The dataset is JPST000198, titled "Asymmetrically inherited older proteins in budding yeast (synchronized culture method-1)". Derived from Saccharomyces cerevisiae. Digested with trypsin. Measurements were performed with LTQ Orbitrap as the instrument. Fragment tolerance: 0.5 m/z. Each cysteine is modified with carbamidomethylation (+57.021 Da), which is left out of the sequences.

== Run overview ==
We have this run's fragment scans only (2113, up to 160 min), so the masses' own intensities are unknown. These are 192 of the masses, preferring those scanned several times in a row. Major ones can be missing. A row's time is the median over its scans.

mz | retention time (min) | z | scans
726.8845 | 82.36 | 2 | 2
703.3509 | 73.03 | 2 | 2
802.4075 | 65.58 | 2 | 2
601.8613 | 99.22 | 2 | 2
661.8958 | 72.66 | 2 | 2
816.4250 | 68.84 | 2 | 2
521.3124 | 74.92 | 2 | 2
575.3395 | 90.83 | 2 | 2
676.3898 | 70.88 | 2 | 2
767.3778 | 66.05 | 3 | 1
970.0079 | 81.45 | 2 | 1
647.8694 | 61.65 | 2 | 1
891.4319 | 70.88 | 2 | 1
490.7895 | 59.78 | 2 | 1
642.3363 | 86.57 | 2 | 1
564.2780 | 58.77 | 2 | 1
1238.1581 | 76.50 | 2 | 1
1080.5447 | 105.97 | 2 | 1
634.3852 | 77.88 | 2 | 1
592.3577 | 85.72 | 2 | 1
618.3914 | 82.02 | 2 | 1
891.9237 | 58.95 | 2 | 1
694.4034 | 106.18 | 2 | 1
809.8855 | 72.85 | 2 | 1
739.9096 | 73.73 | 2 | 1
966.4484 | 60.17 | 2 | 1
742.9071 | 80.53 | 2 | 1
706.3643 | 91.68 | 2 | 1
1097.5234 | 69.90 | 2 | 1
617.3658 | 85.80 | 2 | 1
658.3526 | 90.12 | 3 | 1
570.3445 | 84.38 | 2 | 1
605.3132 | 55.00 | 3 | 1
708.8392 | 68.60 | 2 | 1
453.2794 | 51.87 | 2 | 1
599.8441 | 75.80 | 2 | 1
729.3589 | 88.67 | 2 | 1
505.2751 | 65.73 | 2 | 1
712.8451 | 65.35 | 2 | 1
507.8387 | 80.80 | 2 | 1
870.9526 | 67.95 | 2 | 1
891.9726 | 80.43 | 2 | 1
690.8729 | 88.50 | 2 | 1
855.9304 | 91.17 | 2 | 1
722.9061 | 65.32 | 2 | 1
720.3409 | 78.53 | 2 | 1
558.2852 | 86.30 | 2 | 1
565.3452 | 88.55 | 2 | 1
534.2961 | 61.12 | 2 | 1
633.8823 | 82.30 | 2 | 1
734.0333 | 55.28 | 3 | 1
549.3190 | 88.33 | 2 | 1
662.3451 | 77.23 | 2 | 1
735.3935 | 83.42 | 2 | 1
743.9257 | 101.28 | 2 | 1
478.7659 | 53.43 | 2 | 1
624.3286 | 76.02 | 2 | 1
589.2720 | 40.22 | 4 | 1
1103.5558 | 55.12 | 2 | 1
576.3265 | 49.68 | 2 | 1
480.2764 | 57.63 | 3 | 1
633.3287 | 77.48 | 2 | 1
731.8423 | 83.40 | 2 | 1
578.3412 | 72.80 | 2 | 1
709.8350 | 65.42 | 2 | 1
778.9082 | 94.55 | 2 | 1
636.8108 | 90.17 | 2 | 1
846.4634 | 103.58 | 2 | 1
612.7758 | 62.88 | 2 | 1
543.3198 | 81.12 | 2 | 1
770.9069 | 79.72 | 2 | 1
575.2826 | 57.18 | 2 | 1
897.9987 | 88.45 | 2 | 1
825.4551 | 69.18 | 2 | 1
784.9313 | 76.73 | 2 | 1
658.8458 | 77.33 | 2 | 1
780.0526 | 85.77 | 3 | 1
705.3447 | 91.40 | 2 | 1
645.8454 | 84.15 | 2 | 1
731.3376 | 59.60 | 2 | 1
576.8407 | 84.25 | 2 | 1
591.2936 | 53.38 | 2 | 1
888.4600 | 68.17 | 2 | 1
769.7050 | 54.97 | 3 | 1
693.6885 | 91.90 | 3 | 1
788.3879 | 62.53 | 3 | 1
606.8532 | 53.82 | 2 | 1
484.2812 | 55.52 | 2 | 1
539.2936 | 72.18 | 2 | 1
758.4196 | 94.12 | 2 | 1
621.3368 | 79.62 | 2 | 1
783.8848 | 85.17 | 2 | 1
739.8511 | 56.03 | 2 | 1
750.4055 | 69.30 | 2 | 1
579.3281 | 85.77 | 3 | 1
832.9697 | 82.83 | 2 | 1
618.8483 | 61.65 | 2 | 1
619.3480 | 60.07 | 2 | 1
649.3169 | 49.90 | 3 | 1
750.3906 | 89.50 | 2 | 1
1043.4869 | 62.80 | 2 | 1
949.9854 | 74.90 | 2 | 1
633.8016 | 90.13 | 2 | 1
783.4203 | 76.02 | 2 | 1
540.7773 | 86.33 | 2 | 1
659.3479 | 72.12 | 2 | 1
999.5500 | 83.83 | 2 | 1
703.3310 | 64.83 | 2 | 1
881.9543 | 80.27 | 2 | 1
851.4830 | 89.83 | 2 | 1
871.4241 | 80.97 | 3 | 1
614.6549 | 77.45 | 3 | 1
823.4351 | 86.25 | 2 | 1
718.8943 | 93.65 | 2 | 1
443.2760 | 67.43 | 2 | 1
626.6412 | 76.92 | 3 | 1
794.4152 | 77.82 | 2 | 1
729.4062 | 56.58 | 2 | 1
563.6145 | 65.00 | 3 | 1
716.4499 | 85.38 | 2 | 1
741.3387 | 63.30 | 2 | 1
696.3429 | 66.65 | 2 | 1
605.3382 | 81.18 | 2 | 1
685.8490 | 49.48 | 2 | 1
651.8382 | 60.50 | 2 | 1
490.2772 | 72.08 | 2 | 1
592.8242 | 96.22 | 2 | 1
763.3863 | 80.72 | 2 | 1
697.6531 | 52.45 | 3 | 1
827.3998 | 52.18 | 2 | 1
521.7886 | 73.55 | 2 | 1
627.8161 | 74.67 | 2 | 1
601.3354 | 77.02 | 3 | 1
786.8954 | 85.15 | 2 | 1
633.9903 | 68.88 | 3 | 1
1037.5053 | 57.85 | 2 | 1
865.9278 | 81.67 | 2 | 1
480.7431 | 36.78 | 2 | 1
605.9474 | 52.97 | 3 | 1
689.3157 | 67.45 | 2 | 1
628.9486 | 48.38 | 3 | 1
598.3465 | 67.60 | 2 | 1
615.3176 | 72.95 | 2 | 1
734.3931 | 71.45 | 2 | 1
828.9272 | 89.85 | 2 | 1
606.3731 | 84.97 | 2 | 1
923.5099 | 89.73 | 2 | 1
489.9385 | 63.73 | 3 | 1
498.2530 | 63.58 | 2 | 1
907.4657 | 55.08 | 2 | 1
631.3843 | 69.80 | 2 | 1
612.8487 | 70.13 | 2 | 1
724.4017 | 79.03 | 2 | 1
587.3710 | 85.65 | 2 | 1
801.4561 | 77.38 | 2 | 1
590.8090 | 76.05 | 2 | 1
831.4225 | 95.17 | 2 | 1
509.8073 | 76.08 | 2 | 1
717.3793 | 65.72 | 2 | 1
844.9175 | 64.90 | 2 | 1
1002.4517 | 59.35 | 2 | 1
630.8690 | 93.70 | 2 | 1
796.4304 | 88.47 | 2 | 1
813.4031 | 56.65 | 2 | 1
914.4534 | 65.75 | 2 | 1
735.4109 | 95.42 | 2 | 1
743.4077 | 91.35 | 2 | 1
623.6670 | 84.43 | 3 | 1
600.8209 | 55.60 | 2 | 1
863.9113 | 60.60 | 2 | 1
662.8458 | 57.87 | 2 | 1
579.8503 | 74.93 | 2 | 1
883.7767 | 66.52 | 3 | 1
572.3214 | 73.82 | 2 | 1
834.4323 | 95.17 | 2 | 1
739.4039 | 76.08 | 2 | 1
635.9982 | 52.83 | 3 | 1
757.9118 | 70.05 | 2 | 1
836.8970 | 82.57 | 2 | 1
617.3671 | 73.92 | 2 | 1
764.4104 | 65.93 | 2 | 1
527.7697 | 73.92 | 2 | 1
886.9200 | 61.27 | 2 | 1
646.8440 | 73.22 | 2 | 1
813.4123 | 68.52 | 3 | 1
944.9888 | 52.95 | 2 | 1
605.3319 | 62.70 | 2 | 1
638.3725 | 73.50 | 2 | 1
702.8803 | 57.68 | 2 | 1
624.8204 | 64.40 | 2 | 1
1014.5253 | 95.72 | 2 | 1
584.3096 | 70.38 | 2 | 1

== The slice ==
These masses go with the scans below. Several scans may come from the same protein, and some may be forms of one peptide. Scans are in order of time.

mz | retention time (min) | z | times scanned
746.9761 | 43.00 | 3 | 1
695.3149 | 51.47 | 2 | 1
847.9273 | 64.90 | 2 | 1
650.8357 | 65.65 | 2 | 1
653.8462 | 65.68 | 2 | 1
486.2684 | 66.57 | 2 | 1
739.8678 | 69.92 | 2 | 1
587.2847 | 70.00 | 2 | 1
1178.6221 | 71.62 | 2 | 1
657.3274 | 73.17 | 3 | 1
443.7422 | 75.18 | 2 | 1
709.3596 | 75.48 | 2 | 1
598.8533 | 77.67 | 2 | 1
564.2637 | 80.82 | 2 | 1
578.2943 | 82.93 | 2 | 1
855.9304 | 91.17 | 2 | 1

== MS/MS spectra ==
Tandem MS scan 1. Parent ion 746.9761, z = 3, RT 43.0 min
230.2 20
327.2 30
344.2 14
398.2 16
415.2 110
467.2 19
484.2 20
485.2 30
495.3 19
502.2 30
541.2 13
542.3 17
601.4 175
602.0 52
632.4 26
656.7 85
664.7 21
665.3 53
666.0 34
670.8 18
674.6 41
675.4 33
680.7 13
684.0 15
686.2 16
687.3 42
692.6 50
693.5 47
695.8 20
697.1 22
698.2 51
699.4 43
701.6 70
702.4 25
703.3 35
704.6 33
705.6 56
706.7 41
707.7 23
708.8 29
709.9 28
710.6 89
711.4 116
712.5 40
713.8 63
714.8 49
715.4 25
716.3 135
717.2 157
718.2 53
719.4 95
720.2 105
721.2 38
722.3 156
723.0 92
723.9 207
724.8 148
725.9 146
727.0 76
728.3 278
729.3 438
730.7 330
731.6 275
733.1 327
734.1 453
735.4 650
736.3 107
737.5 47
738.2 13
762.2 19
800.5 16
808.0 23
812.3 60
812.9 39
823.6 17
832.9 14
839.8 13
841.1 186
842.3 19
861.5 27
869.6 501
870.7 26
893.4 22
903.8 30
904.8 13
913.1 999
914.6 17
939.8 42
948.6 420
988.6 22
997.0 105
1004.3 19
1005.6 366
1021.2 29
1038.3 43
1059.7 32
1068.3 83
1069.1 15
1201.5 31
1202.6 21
Best hit: NDNASGGYMQPDQSSNASMHK, probability 99%
Fragment ions: b3-17 at 327.2; y3 or b4 at 415.2; y11^2 at 601.4; y12-17^2 or y12-18^2 at 656.7; y6 at 687.3; y13^2 at 730.7; b14^2 at 733.1; y15^2 at 841.1; y16^2 or b17^2 at 869.6; b9-17 at 893.4; y17^2 or b18^2 at 913.1; y18^2 at 948.6; y19^2 at 1005.6; y11 at 1201.5; y11+i at 1202.6

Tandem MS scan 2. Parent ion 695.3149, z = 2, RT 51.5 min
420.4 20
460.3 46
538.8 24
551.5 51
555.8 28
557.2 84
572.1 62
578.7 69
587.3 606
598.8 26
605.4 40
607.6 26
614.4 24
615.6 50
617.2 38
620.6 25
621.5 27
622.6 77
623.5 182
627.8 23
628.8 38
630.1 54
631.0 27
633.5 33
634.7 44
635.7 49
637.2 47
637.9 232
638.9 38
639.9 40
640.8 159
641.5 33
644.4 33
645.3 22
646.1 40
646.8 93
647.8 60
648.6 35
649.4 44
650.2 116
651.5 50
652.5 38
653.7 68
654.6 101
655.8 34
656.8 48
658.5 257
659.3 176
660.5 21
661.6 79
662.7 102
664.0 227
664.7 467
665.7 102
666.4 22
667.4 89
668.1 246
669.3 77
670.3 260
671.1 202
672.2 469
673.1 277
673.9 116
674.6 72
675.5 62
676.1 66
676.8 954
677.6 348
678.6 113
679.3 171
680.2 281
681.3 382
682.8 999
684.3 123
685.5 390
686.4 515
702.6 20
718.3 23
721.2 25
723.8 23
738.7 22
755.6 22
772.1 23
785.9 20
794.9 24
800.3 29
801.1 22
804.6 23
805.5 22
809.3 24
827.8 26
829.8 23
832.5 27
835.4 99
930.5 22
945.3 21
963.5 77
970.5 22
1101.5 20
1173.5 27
Best hit: DTPLQYDHMNR, probability 99%
Fragment ions: y4 at 557.2; y9^2 at 587.3; y10^2 at 637.9; y5 at 672.2; precursor-18^2 at 686.4; b6 at 718.3; y6 at 835.4; y7 at 963.5; b8 at 970.5; b9 at 1101.5; y9 at 1173.5

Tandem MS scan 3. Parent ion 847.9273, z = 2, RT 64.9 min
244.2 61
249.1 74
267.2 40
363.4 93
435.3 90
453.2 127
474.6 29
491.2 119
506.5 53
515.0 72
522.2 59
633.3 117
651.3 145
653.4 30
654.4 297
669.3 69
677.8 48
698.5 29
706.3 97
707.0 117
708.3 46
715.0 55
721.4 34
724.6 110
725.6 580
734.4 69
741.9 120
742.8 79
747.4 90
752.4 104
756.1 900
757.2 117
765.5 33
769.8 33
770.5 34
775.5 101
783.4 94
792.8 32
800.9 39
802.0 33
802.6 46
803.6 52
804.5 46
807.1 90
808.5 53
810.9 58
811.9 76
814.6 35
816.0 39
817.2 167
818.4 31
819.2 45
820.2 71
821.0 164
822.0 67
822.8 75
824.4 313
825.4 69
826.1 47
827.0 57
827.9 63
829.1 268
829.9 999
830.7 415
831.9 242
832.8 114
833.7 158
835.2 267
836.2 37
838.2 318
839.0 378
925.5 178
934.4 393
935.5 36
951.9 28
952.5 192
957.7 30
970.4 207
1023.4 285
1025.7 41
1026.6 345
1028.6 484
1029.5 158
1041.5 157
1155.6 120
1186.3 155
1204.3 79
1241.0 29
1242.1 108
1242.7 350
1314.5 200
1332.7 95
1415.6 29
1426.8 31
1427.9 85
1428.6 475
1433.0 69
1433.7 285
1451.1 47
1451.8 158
Best hit: EHWSETTVAYQLPK[+6.0201], probability 99%
Fragment ions: b2-18 at 249.1; b2 at 267.2; y3 at 363.4; b3-18 at 435.3; b3 at 453.2; y4 at 491.2; b4-18 at 522.2; b5-18 at 651.3; y5 at 654.4; b5 at 669.3; y6 at 725.6; b6-18 at 752.4; b6 at 770.5; y13^2 at 783.4; y7 at 824.4; y7+i at 825.4; precursor-18^2 at 839.0; y8 at 925.5; b8-18 at 952.5; b8 at 970.4; b9-18 at 1023.4; y9 at 1026.6; b9 at 1041.5; y10 at 1155.6; b10 at 1204.3; y11 at 1242.7; b11-18 at 1314.5; b11 at 1332.7; y12 at 1428.6

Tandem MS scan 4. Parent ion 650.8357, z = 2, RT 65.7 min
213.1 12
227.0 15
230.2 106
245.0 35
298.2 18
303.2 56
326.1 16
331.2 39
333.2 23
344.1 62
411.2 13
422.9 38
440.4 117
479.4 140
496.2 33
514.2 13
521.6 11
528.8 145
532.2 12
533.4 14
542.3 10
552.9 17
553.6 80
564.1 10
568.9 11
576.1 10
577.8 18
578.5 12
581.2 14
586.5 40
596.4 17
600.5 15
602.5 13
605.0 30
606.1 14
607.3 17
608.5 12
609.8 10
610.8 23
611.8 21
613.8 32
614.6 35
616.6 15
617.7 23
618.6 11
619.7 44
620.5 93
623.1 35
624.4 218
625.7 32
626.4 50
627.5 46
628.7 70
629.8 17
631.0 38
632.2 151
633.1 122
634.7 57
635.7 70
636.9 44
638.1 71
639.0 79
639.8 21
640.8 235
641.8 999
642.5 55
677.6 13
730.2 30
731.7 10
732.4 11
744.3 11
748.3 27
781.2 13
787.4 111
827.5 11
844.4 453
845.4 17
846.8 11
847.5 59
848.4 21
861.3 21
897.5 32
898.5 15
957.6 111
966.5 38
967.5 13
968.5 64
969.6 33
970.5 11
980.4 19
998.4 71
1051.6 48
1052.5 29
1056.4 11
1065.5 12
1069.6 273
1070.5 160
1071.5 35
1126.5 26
Best hit: EDVIGYALHQR, probability 99%
Fragment ions: b2 at 245.0; y2 at 303.2; b3 at 344.1; y3 at 440.4; y8^2 at 479.4; b5-18 at 496.2; y9^2 at 528.8; y4 at 553.6; y10^2 at 586.5; y5 at 624.4; precursor-18^2 at 641.8; b7-18 at 730.2; b7 at 748.3; y6 at 787.4; y7 at 844.4; y7+i at 845.4; b8 at 861.3; y8 at 957.6; b9 at 998.4; b10 at 1126.5

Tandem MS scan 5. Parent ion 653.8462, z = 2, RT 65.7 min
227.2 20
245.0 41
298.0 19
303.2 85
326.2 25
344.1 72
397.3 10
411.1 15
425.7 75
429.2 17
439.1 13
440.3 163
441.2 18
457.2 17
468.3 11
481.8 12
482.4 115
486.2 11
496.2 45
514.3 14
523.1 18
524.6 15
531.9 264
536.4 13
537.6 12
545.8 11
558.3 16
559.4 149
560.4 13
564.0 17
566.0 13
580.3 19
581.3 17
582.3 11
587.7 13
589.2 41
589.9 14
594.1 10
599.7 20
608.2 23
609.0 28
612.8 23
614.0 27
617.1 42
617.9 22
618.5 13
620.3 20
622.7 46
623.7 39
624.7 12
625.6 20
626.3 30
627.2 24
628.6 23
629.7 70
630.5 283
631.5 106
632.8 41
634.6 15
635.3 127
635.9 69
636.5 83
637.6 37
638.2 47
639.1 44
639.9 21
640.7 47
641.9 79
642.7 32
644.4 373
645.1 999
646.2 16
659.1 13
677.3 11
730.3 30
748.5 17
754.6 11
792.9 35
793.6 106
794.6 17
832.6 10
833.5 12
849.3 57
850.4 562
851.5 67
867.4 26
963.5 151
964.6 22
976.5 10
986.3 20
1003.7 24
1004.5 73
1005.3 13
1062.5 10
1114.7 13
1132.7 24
Relative to scan 4, the neutral mass is about 6.02 Da heavier. The peaks in common include that scan's b2 and b3. Moved by the same mass: that scan's y4 to 559.4, y5 to 630.5, y6 to 793.6, y7 to 850.4, y8 to 963.5.
Best hit: EDVIGYALHQR[+6.0201], probability 99%
Fragment ions: b2-18 at 227.2; b2 at 245.0; b3-18 at 326.2; b3 at 344.1; y7^2 at 425.7; y8^2 at 482.4; b5-18 at 496.2; y9^2 at 531.9; y4 at 559.4; y4+i at 560.4; y5 at 630.5; y5+i at 631.5; precursor-18^2 at 645.1; b7-18 at 730.3; y6 at 793.6; y6+i at 794.6; y7 at 850.4; y7+i at 851.5; y8 at 963.5; y8+i at 964.6

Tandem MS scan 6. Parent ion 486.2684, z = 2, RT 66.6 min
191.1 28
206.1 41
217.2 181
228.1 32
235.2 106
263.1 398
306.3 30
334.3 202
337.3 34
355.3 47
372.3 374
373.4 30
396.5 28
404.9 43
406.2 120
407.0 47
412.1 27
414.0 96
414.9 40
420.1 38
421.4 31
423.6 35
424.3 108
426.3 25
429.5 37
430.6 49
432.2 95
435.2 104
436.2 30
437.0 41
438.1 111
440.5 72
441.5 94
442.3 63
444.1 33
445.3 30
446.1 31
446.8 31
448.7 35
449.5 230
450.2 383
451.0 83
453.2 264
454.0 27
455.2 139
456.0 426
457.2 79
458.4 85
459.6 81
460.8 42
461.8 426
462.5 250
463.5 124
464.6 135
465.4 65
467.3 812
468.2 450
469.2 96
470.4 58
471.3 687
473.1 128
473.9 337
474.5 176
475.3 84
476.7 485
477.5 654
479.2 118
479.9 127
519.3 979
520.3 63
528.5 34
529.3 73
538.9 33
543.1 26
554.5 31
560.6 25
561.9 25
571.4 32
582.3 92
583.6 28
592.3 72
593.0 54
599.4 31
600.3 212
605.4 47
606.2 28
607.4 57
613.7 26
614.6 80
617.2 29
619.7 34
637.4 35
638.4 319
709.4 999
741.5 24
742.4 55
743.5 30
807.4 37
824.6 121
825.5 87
Best hit: FDALFPQK[+6.0201], probability 85%
Fragment ions: a2 at 235.2; b2 at 263.1; b3 at 334.3; precursor-18^2 at 477.5; y5 at 638.4; y6 at 709.4; y7 at 824.6

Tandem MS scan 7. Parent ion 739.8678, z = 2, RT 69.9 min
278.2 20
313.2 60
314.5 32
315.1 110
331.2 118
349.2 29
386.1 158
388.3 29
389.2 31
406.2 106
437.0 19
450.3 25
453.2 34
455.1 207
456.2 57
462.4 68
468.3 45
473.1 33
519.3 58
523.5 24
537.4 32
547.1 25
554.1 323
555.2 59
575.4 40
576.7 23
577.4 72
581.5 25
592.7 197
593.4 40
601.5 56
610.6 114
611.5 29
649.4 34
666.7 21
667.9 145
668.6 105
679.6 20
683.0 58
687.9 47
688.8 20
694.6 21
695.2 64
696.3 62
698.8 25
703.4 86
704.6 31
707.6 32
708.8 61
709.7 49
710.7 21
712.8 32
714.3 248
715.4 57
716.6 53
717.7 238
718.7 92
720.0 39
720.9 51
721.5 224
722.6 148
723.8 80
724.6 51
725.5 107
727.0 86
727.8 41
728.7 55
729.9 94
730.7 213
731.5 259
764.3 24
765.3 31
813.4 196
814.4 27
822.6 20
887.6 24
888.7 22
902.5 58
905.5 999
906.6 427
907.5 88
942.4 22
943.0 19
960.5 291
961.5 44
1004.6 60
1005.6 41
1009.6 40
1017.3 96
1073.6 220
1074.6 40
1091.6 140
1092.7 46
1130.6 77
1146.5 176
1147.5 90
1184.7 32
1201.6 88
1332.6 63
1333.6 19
Best hit: NYQLFVHDLSDK, probability 99%
Fragment ions: b2 at 278.2; y3-18 at 331.2; y3 at 349.2; b3-18 at 388.3; b3-17 at 389.2; b3 at 406.2; y4 at 462.4; b4 at 519.3; y5 at 577.4; b5-17 at 649.4; y6 at 714.3; y6+i at 715.4; precursor-18^2 at 730.7; b6 at 765.3; y7 at 813.4; y7+i at 814.4; b7 at 902.5; y8-18 at 942.4; y8 at 960.5; y8+i at 961.5; y9 at 1073.6; y9+i at 1074.6; b9 at 1130.6; y10 at 1201.6; b11 at 1332.6; b11+i at 1333.6

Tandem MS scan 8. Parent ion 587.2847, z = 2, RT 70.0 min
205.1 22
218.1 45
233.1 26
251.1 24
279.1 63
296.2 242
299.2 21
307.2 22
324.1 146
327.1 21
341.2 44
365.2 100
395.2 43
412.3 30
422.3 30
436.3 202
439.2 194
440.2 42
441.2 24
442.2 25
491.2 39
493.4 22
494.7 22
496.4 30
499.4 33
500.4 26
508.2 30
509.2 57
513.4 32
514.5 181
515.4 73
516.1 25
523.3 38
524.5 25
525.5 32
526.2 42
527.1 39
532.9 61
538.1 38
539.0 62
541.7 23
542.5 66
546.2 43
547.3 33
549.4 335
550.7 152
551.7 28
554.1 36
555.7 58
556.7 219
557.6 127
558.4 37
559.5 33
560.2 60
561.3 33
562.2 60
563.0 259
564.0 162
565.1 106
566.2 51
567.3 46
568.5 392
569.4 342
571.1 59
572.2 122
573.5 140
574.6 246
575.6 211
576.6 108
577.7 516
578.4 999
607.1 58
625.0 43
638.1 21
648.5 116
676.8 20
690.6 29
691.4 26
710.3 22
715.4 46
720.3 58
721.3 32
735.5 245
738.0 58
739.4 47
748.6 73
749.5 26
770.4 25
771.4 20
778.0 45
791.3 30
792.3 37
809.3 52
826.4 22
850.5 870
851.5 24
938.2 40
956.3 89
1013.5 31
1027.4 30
Best hit: CYDSVIAFAK, probability 99%
Fragment ions: y2 at 218.1; a2 at 296.2; b2 at 324.1; y3 at 365.2; y4 at 436.3; b3 at 439.2; b3+i at 440.2; b4-18 at 508.2; b4 at 526.2; y5 at 549.4; precursor-18^2 at 578.4; y6 at 648.5; y7 at 735.5; b7 at 809.3; y8 at 850.5; y8+i at 851.5; b8 at 956.3; y9 at 1013.5; b9 at 1027.4

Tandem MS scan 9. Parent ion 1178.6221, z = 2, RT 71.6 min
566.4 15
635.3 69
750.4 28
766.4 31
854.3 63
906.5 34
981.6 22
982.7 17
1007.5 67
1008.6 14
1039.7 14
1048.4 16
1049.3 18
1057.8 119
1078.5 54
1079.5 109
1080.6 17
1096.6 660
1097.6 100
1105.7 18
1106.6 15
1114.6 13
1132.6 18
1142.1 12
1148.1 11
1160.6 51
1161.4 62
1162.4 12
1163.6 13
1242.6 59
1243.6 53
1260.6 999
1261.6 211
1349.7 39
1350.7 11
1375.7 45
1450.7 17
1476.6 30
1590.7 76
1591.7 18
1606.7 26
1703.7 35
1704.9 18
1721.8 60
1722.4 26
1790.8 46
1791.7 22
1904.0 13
Best hit: NKPLLSINTDPGVTGVDSSSLNK, probability 99%
Fragment ions: y7 at 750.4; b7 at 766.4; y9 at 906.5; b9 at 981.6; b9+i at 982.7; y10 at 1007.5; y10+i at 1008.6; y21^2 at 1057.8; b10-18 at 1078.5; b10-17 at 1079.5; b10-17+i at 1080.6; b10 at 1096.6; b10+i at 1097.6; y13-18 at 1242.6; y13 at 1260.6; y13+i at 1261.6; b13 at 1349.7; b13+i at 1350.7; y14 at 1375.7; b14 at 1450.7; y15 at 1476.6; y16 at 1590.7; y16+i at 1591.7; b16 at 1606.7; b17 at 1721.8

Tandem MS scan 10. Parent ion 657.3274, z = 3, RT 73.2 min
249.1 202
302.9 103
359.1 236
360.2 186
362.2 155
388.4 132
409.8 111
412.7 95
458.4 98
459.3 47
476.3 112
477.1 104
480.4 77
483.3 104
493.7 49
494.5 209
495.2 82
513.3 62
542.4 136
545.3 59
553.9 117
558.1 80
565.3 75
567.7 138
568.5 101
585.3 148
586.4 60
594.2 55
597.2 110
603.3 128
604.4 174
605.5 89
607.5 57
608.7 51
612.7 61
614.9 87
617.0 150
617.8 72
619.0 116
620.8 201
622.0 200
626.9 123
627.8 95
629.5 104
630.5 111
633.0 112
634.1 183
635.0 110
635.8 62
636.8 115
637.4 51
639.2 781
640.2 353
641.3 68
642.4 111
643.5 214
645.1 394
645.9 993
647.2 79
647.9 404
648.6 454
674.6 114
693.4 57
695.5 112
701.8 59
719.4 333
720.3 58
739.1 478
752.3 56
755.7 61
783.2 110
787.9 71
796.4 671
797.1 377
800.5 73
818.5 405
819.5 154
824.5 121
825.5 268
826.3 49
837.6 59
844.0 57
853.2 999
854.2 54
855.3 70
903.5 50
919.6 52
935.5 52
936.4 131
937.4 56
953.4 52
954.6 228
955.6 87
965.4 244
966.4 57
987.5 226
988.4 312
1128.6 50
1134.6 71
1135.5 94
Best hit: QHLDSFNYFVDTDLKK, probability 99%
Fragment ions: b2-17 at 249.1; y5^2 at 302.9; b3-17 at 362.2; y3 at 388.4; y7^2 at 409.8; b4-18 at 476.3; y8^2 at 483.3; b8-18^2 or b4 at 494.5; y5 at 604.4; y5+i at 605.5; y15^3 at 614.9; y11^2 at 695.5; y6 at 719.4; y6+i at 720.3; y12^2 at 739.1; y13^2 at 796.4; y7-18 at 800.5; y7 at 818.5; y7+i at 819.5; b7-18 at 824.5; y14^2 at 853.2; y8 at 965.4; y8+i at 966.4; y9 at 1128.6

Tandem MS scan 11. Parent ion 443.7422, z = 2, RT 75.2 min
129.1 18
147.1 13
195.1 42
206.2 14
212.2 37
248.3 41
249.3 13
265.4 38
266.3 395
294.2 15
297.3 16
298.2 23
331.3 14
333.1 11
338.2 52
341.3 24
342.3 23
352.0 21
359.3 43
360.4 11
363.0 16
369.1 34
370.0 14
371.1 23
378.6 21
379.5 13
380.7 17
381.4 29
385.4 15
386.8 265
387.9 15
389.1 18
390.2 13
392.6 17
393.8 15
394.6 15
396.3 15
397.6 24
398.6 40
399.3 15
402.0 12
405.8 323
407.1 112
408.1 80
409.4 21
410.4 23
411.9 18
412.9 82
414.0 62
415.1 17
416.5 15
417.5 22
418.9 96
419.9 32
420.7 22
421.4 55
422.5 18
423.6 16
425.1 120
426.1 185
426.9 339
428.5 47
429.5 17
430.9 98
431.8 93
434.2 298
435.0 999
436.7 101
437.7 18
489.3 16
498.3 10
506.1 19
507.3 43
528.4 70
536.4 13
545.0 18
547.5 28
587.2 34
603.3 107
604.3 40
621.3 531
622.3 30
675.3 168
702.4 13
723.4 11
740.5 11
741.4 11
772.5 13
Best hit: NPFFDLK[+6.0201], probability 98%
Fragment ions: b2-17 at 195.1; b2 at 212.2; y2-18 at 248.3; y2 at 266.3; b3-18 at 341.3; b3 at 359.3; b3+i at 360.4; y3 at 381.4; y6^2 at 386.8; precursor-18^2 at 435.0; y4 at 528.4; b5-18 at 603.3; b5 at 621.3; b5+i at 622.3; y5 at 675.3

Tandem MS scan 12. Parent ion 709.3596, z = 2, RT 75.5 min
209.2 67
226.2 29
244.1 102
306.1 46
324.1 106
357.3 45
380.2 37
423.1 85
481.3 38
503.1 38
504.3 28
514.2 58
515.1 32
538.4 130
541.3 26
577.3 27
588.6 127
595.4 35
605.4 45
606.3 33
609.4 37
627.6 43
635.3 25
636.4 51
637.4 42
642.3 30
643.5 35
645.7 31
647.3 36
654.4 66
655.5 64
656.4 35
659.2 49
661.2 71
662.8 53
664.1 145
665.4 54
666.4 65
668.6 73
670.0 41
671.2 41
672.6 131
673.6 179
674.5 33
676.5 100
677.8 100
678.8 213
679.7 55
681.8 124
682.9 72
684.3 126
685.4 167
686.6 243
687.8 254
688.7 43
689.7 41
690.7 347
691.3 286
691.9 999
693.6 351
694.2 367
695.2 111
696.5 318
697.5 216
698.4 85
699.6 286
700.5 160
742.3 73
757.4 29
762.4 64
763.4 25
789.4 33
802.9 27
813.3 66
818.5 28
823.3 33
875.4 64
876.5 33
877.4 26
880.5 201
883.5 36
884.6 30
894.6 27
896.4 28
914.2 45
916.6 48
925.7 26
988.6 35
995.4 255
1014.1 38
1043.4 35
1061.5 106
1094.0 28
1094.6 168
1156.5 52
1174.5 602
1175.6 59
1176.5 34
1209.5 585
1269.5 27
Best hit: AHDVDGFATFIPK, probability 99%
Fragment ions: b2 at 209.2; y2-18 at 226.2; y2 at 244.1; b3-18 at 306.1; b3 at 324.1; y3 at 357.3; b4 at 423.1; b5 at 538.4; b6-18 at 577.3; b6 at 595.4; y5 at 605.4; y6 at 676.5; b7 at 742.3; b8 at 813.3; y8 at 880.5; b9-18 at 896.4; y9 at 995.4; b10-18 at 1043.4; b10 at 1061.5; y10 at 1094.6; b11-18 at 1156.5; b11 at 1174.5; b11+i at 1175.6; y11 at 1209.5

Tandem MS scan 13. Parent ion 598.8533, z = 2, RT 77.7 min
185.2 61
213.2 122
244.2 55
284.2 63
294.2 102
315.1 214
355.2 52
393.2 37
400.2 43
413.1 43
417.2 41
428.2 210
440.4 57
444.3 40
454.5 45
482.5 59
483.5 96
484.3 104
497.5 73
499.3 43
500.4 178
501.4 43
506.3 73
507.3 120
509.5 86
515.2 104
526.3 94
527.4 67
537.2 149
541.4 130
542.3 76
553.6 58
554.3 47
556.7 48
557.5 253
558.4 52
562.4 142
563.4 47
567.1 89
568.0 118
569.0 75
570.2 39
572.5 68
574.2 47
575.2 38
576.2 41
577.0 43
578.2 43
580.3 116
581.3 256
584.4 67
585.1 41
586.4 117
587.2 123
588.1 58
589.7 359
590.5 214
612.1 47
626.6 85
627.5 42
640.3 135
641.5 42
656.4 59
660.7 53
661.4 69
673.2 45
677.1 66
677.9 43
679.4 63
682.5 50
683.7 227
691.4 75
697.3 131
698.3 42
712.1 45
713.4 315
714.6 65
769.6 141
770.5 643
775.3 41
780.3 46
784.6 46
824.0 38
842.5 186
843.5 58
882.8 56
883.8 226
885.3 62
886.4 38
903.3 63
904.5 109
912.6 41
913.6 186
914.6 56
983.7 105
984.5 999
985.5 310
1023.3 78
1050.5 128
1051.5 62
Best hit: SNIIVLSVHSK, probability 90%
Fragment ions: b3 at 315.1; a4 at 400.2; b4 at 428.2; precursor-18^2 at 589.7; b6 at 640.3; y7 at 769.6; b10 at 1050.5; b10+i at 1051.5

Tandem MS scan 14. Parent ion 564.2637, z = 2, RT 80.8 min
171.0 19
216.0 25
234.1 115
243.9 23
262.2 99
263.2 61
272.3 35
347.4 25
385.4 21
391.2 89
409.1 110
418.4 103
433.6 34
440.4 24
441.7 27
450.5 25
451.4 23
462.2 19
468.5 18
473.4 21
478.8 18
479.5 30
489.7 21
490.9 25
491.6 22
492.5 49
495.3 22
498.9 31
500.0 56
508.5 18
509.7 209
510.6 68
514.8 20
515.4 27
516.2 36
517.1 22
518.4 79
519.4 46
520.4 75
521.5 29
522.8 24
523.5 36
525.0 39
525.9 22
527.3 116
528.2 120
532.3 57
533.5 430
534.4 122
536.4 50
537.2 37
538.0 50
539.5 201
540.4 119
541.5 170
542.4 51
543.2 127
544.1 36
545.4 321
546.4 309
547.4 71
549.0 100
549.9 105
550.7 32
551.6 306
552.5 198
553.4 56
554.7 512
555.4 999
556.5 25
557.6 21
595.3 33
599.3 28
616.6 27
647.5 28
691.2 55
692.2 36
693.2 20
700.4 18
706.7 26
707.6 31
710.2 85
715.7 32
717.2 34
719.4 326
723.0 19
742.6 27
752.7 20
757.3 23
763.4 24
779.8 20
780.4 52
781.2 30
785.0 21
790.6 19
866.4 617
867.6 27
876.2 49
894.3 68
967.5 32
Best hit: CTFWDAISK, probability 99%
Fragment ions: y2 or a2 at 234.1; b2 at 262.2; y3 at 347.4; b3-18 at 391.2; b3 at 409.1; y4 at 418.4; y5 at 533.5; y5+i at 534.4; precursor-18^2 at 555.4; b4 at 595.3; b5 at 710.2; y6 at 719.4; y7 at 866.4; y7+i at 867.6; b7 at 894.3; y8 at 967.5

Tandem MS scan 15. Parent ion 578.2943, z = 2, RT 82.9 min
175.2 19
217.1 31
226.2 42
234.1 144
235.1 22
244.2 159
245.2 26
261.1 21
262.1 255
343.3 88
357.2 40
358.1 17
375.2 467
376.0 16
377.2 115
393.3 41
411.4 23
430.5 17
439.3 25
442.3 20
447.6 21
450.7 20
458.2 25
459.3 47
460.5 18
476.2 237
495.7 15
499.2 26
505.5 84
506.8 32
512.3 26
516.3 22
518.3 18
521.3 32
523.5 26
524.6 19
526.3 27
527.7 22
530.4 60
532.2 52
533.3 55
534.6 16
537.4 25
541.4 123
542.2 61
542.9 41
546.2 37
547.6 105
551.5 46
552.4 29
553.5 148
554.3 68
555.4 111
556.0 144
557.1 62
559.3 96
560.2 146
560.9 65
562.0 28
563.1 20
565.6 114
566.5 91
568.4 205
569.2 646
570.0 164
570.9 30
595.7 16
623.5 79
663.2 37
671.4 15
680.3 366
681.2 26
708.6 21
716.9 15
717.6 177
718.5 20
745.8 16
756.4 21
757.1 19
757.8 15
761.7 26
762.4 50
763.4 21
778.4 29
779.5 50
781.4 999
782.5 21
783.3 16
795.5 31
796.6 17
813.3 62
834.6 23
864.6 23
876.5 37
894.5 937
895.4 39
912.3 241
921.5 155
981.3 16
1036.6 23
Best hit: NFITGFVDSR, probability 99%
Fragment ions: a2 at 234.1; b2-18 or y2-18 at 244.2; y2 or b2 at 262.1; b3-18 at 357.2; b3 at 375.2; b3+i at 376.0; y3 at 377.2; y4 or b4 at 476.2; b5-17 at 516.3; b5 at 533.3; precursor-18^2 at 569.2; y6 at 680.3; y6+i at 681.2; b7-17 at 762.4; b7 at 779.5; y7 at 781.4; y7+i at 782.5; y8 at 894.5; y8+i at 895.4

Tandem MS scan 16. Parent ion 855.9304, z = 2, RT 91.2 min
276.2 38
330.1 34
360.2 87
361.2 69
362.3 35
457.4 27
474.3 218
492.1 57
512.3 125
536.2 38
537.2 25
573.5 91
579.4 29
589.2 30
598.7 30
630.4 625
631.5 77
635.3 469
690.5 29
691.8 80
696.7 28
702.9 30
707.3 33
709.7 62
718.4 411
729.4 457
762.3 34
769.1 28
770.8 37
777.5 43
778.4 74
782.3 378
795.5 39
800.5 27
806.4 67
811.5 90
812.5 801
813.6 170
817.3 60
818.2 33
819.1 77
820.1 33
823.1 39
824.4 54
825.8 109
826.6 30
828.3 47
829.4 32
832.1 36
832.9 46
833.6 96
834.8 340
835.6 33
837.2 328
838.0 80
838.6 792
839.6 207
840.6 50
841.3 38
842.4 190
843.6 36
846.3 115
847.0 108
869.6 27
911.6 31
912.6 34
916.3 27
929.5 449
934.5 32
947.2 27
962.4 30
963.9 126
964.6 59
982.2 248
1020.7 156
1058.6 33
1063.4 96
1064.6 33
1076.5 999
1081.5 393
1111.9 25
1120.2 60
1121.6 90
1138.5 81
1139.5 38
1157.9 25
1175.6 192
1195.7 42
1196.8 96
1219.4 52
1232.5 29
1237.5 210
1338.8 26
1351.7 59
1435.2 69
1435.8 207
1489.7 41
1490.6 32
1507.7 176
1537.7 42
Best hit: CDPYVFSIVGVNGVGK, probability 99%
Fragment ions: b2 at 276.2; y4 at 360.2; y5 at 474.3; b4 at 536.2; y6 at 573.5; y7 at 630.4; y7+i at 631.5; b5 at 635.3; y14^2 at 718.4; y8 at 729.4; b6 at 782.3; a7 at 841.3; y9 at 842.4; y9+i at 843.6; y10-18 at 911.6; y10 at 929.5; y11-18 at 1058.6; b9-18 at 1063.4; y11 at 1076.5; b9 at 1081.5; b10 at 1138.5; b10+i at 1139.5; y12 at 1175.6; b11 at 1237.5; y13 at 1338.8; b12 at 1351.7; y14 at 1435.8; b14-18 at 1489.7; b14-18+i at 1490.6; b14 at 1507.7

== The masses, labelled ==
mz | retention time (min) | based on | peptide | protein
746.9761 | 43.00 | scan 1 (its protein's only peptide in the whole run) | NDNASGGYMQPDQSSNASMHK | HNM1 (rests on one peptide)
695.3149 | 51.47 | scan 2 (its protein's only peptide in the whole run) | DTPLQYDHMNR | SGF73 (rests on one peptide)
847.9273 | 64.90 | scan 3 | EHWSETTVAYQLPK[+6.0201] | GPD2
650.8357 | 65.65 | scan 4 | EDVIGYALHQR | BCH1
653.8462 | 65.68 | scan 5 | EDVIGYALHQR[+6.0201] | BCH1
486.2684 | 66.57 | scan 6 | FDALFPQK[+6.0201] | ASN1
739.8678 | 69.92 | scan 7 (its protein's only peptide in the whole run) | NYQLFVHDLSDK | TFC1 (rests on one peptide)
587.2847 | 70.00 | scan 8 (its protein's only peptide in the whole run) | CYDSVIAFAK | MGR3 (rests on one peptide)
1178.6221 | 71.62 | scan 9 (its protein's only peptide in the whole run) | NKPLLSINTDPGVTGVDSSSLNK | RCN2 (rests on one peptide)
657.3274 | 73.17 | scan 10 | QHLDSFNYFVDTDLKK | RET1
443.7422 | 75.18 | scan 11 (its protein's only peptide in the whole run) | NPFFDLK[+6.0201] | ISW1 (rests on one peptide)
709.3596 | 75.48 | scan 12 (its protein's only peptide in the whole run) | AHDVDGFATFIPK | BER1 (rests on one peptide)
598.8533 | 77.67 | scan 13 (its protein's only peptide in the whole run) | SNIIVLSVHSK | SRO77 (rests on one peptide)
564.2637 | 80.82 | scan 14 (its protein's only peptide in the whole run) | CTFWDAISK | PRP11 (rests on one peptide)
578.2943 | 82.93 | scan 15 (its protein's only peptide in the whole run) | NFITGFVDSR | DPH6 (rests on one peptide)
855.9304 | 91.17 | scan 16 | CDPYVFSIVGVNGVGK | SRP101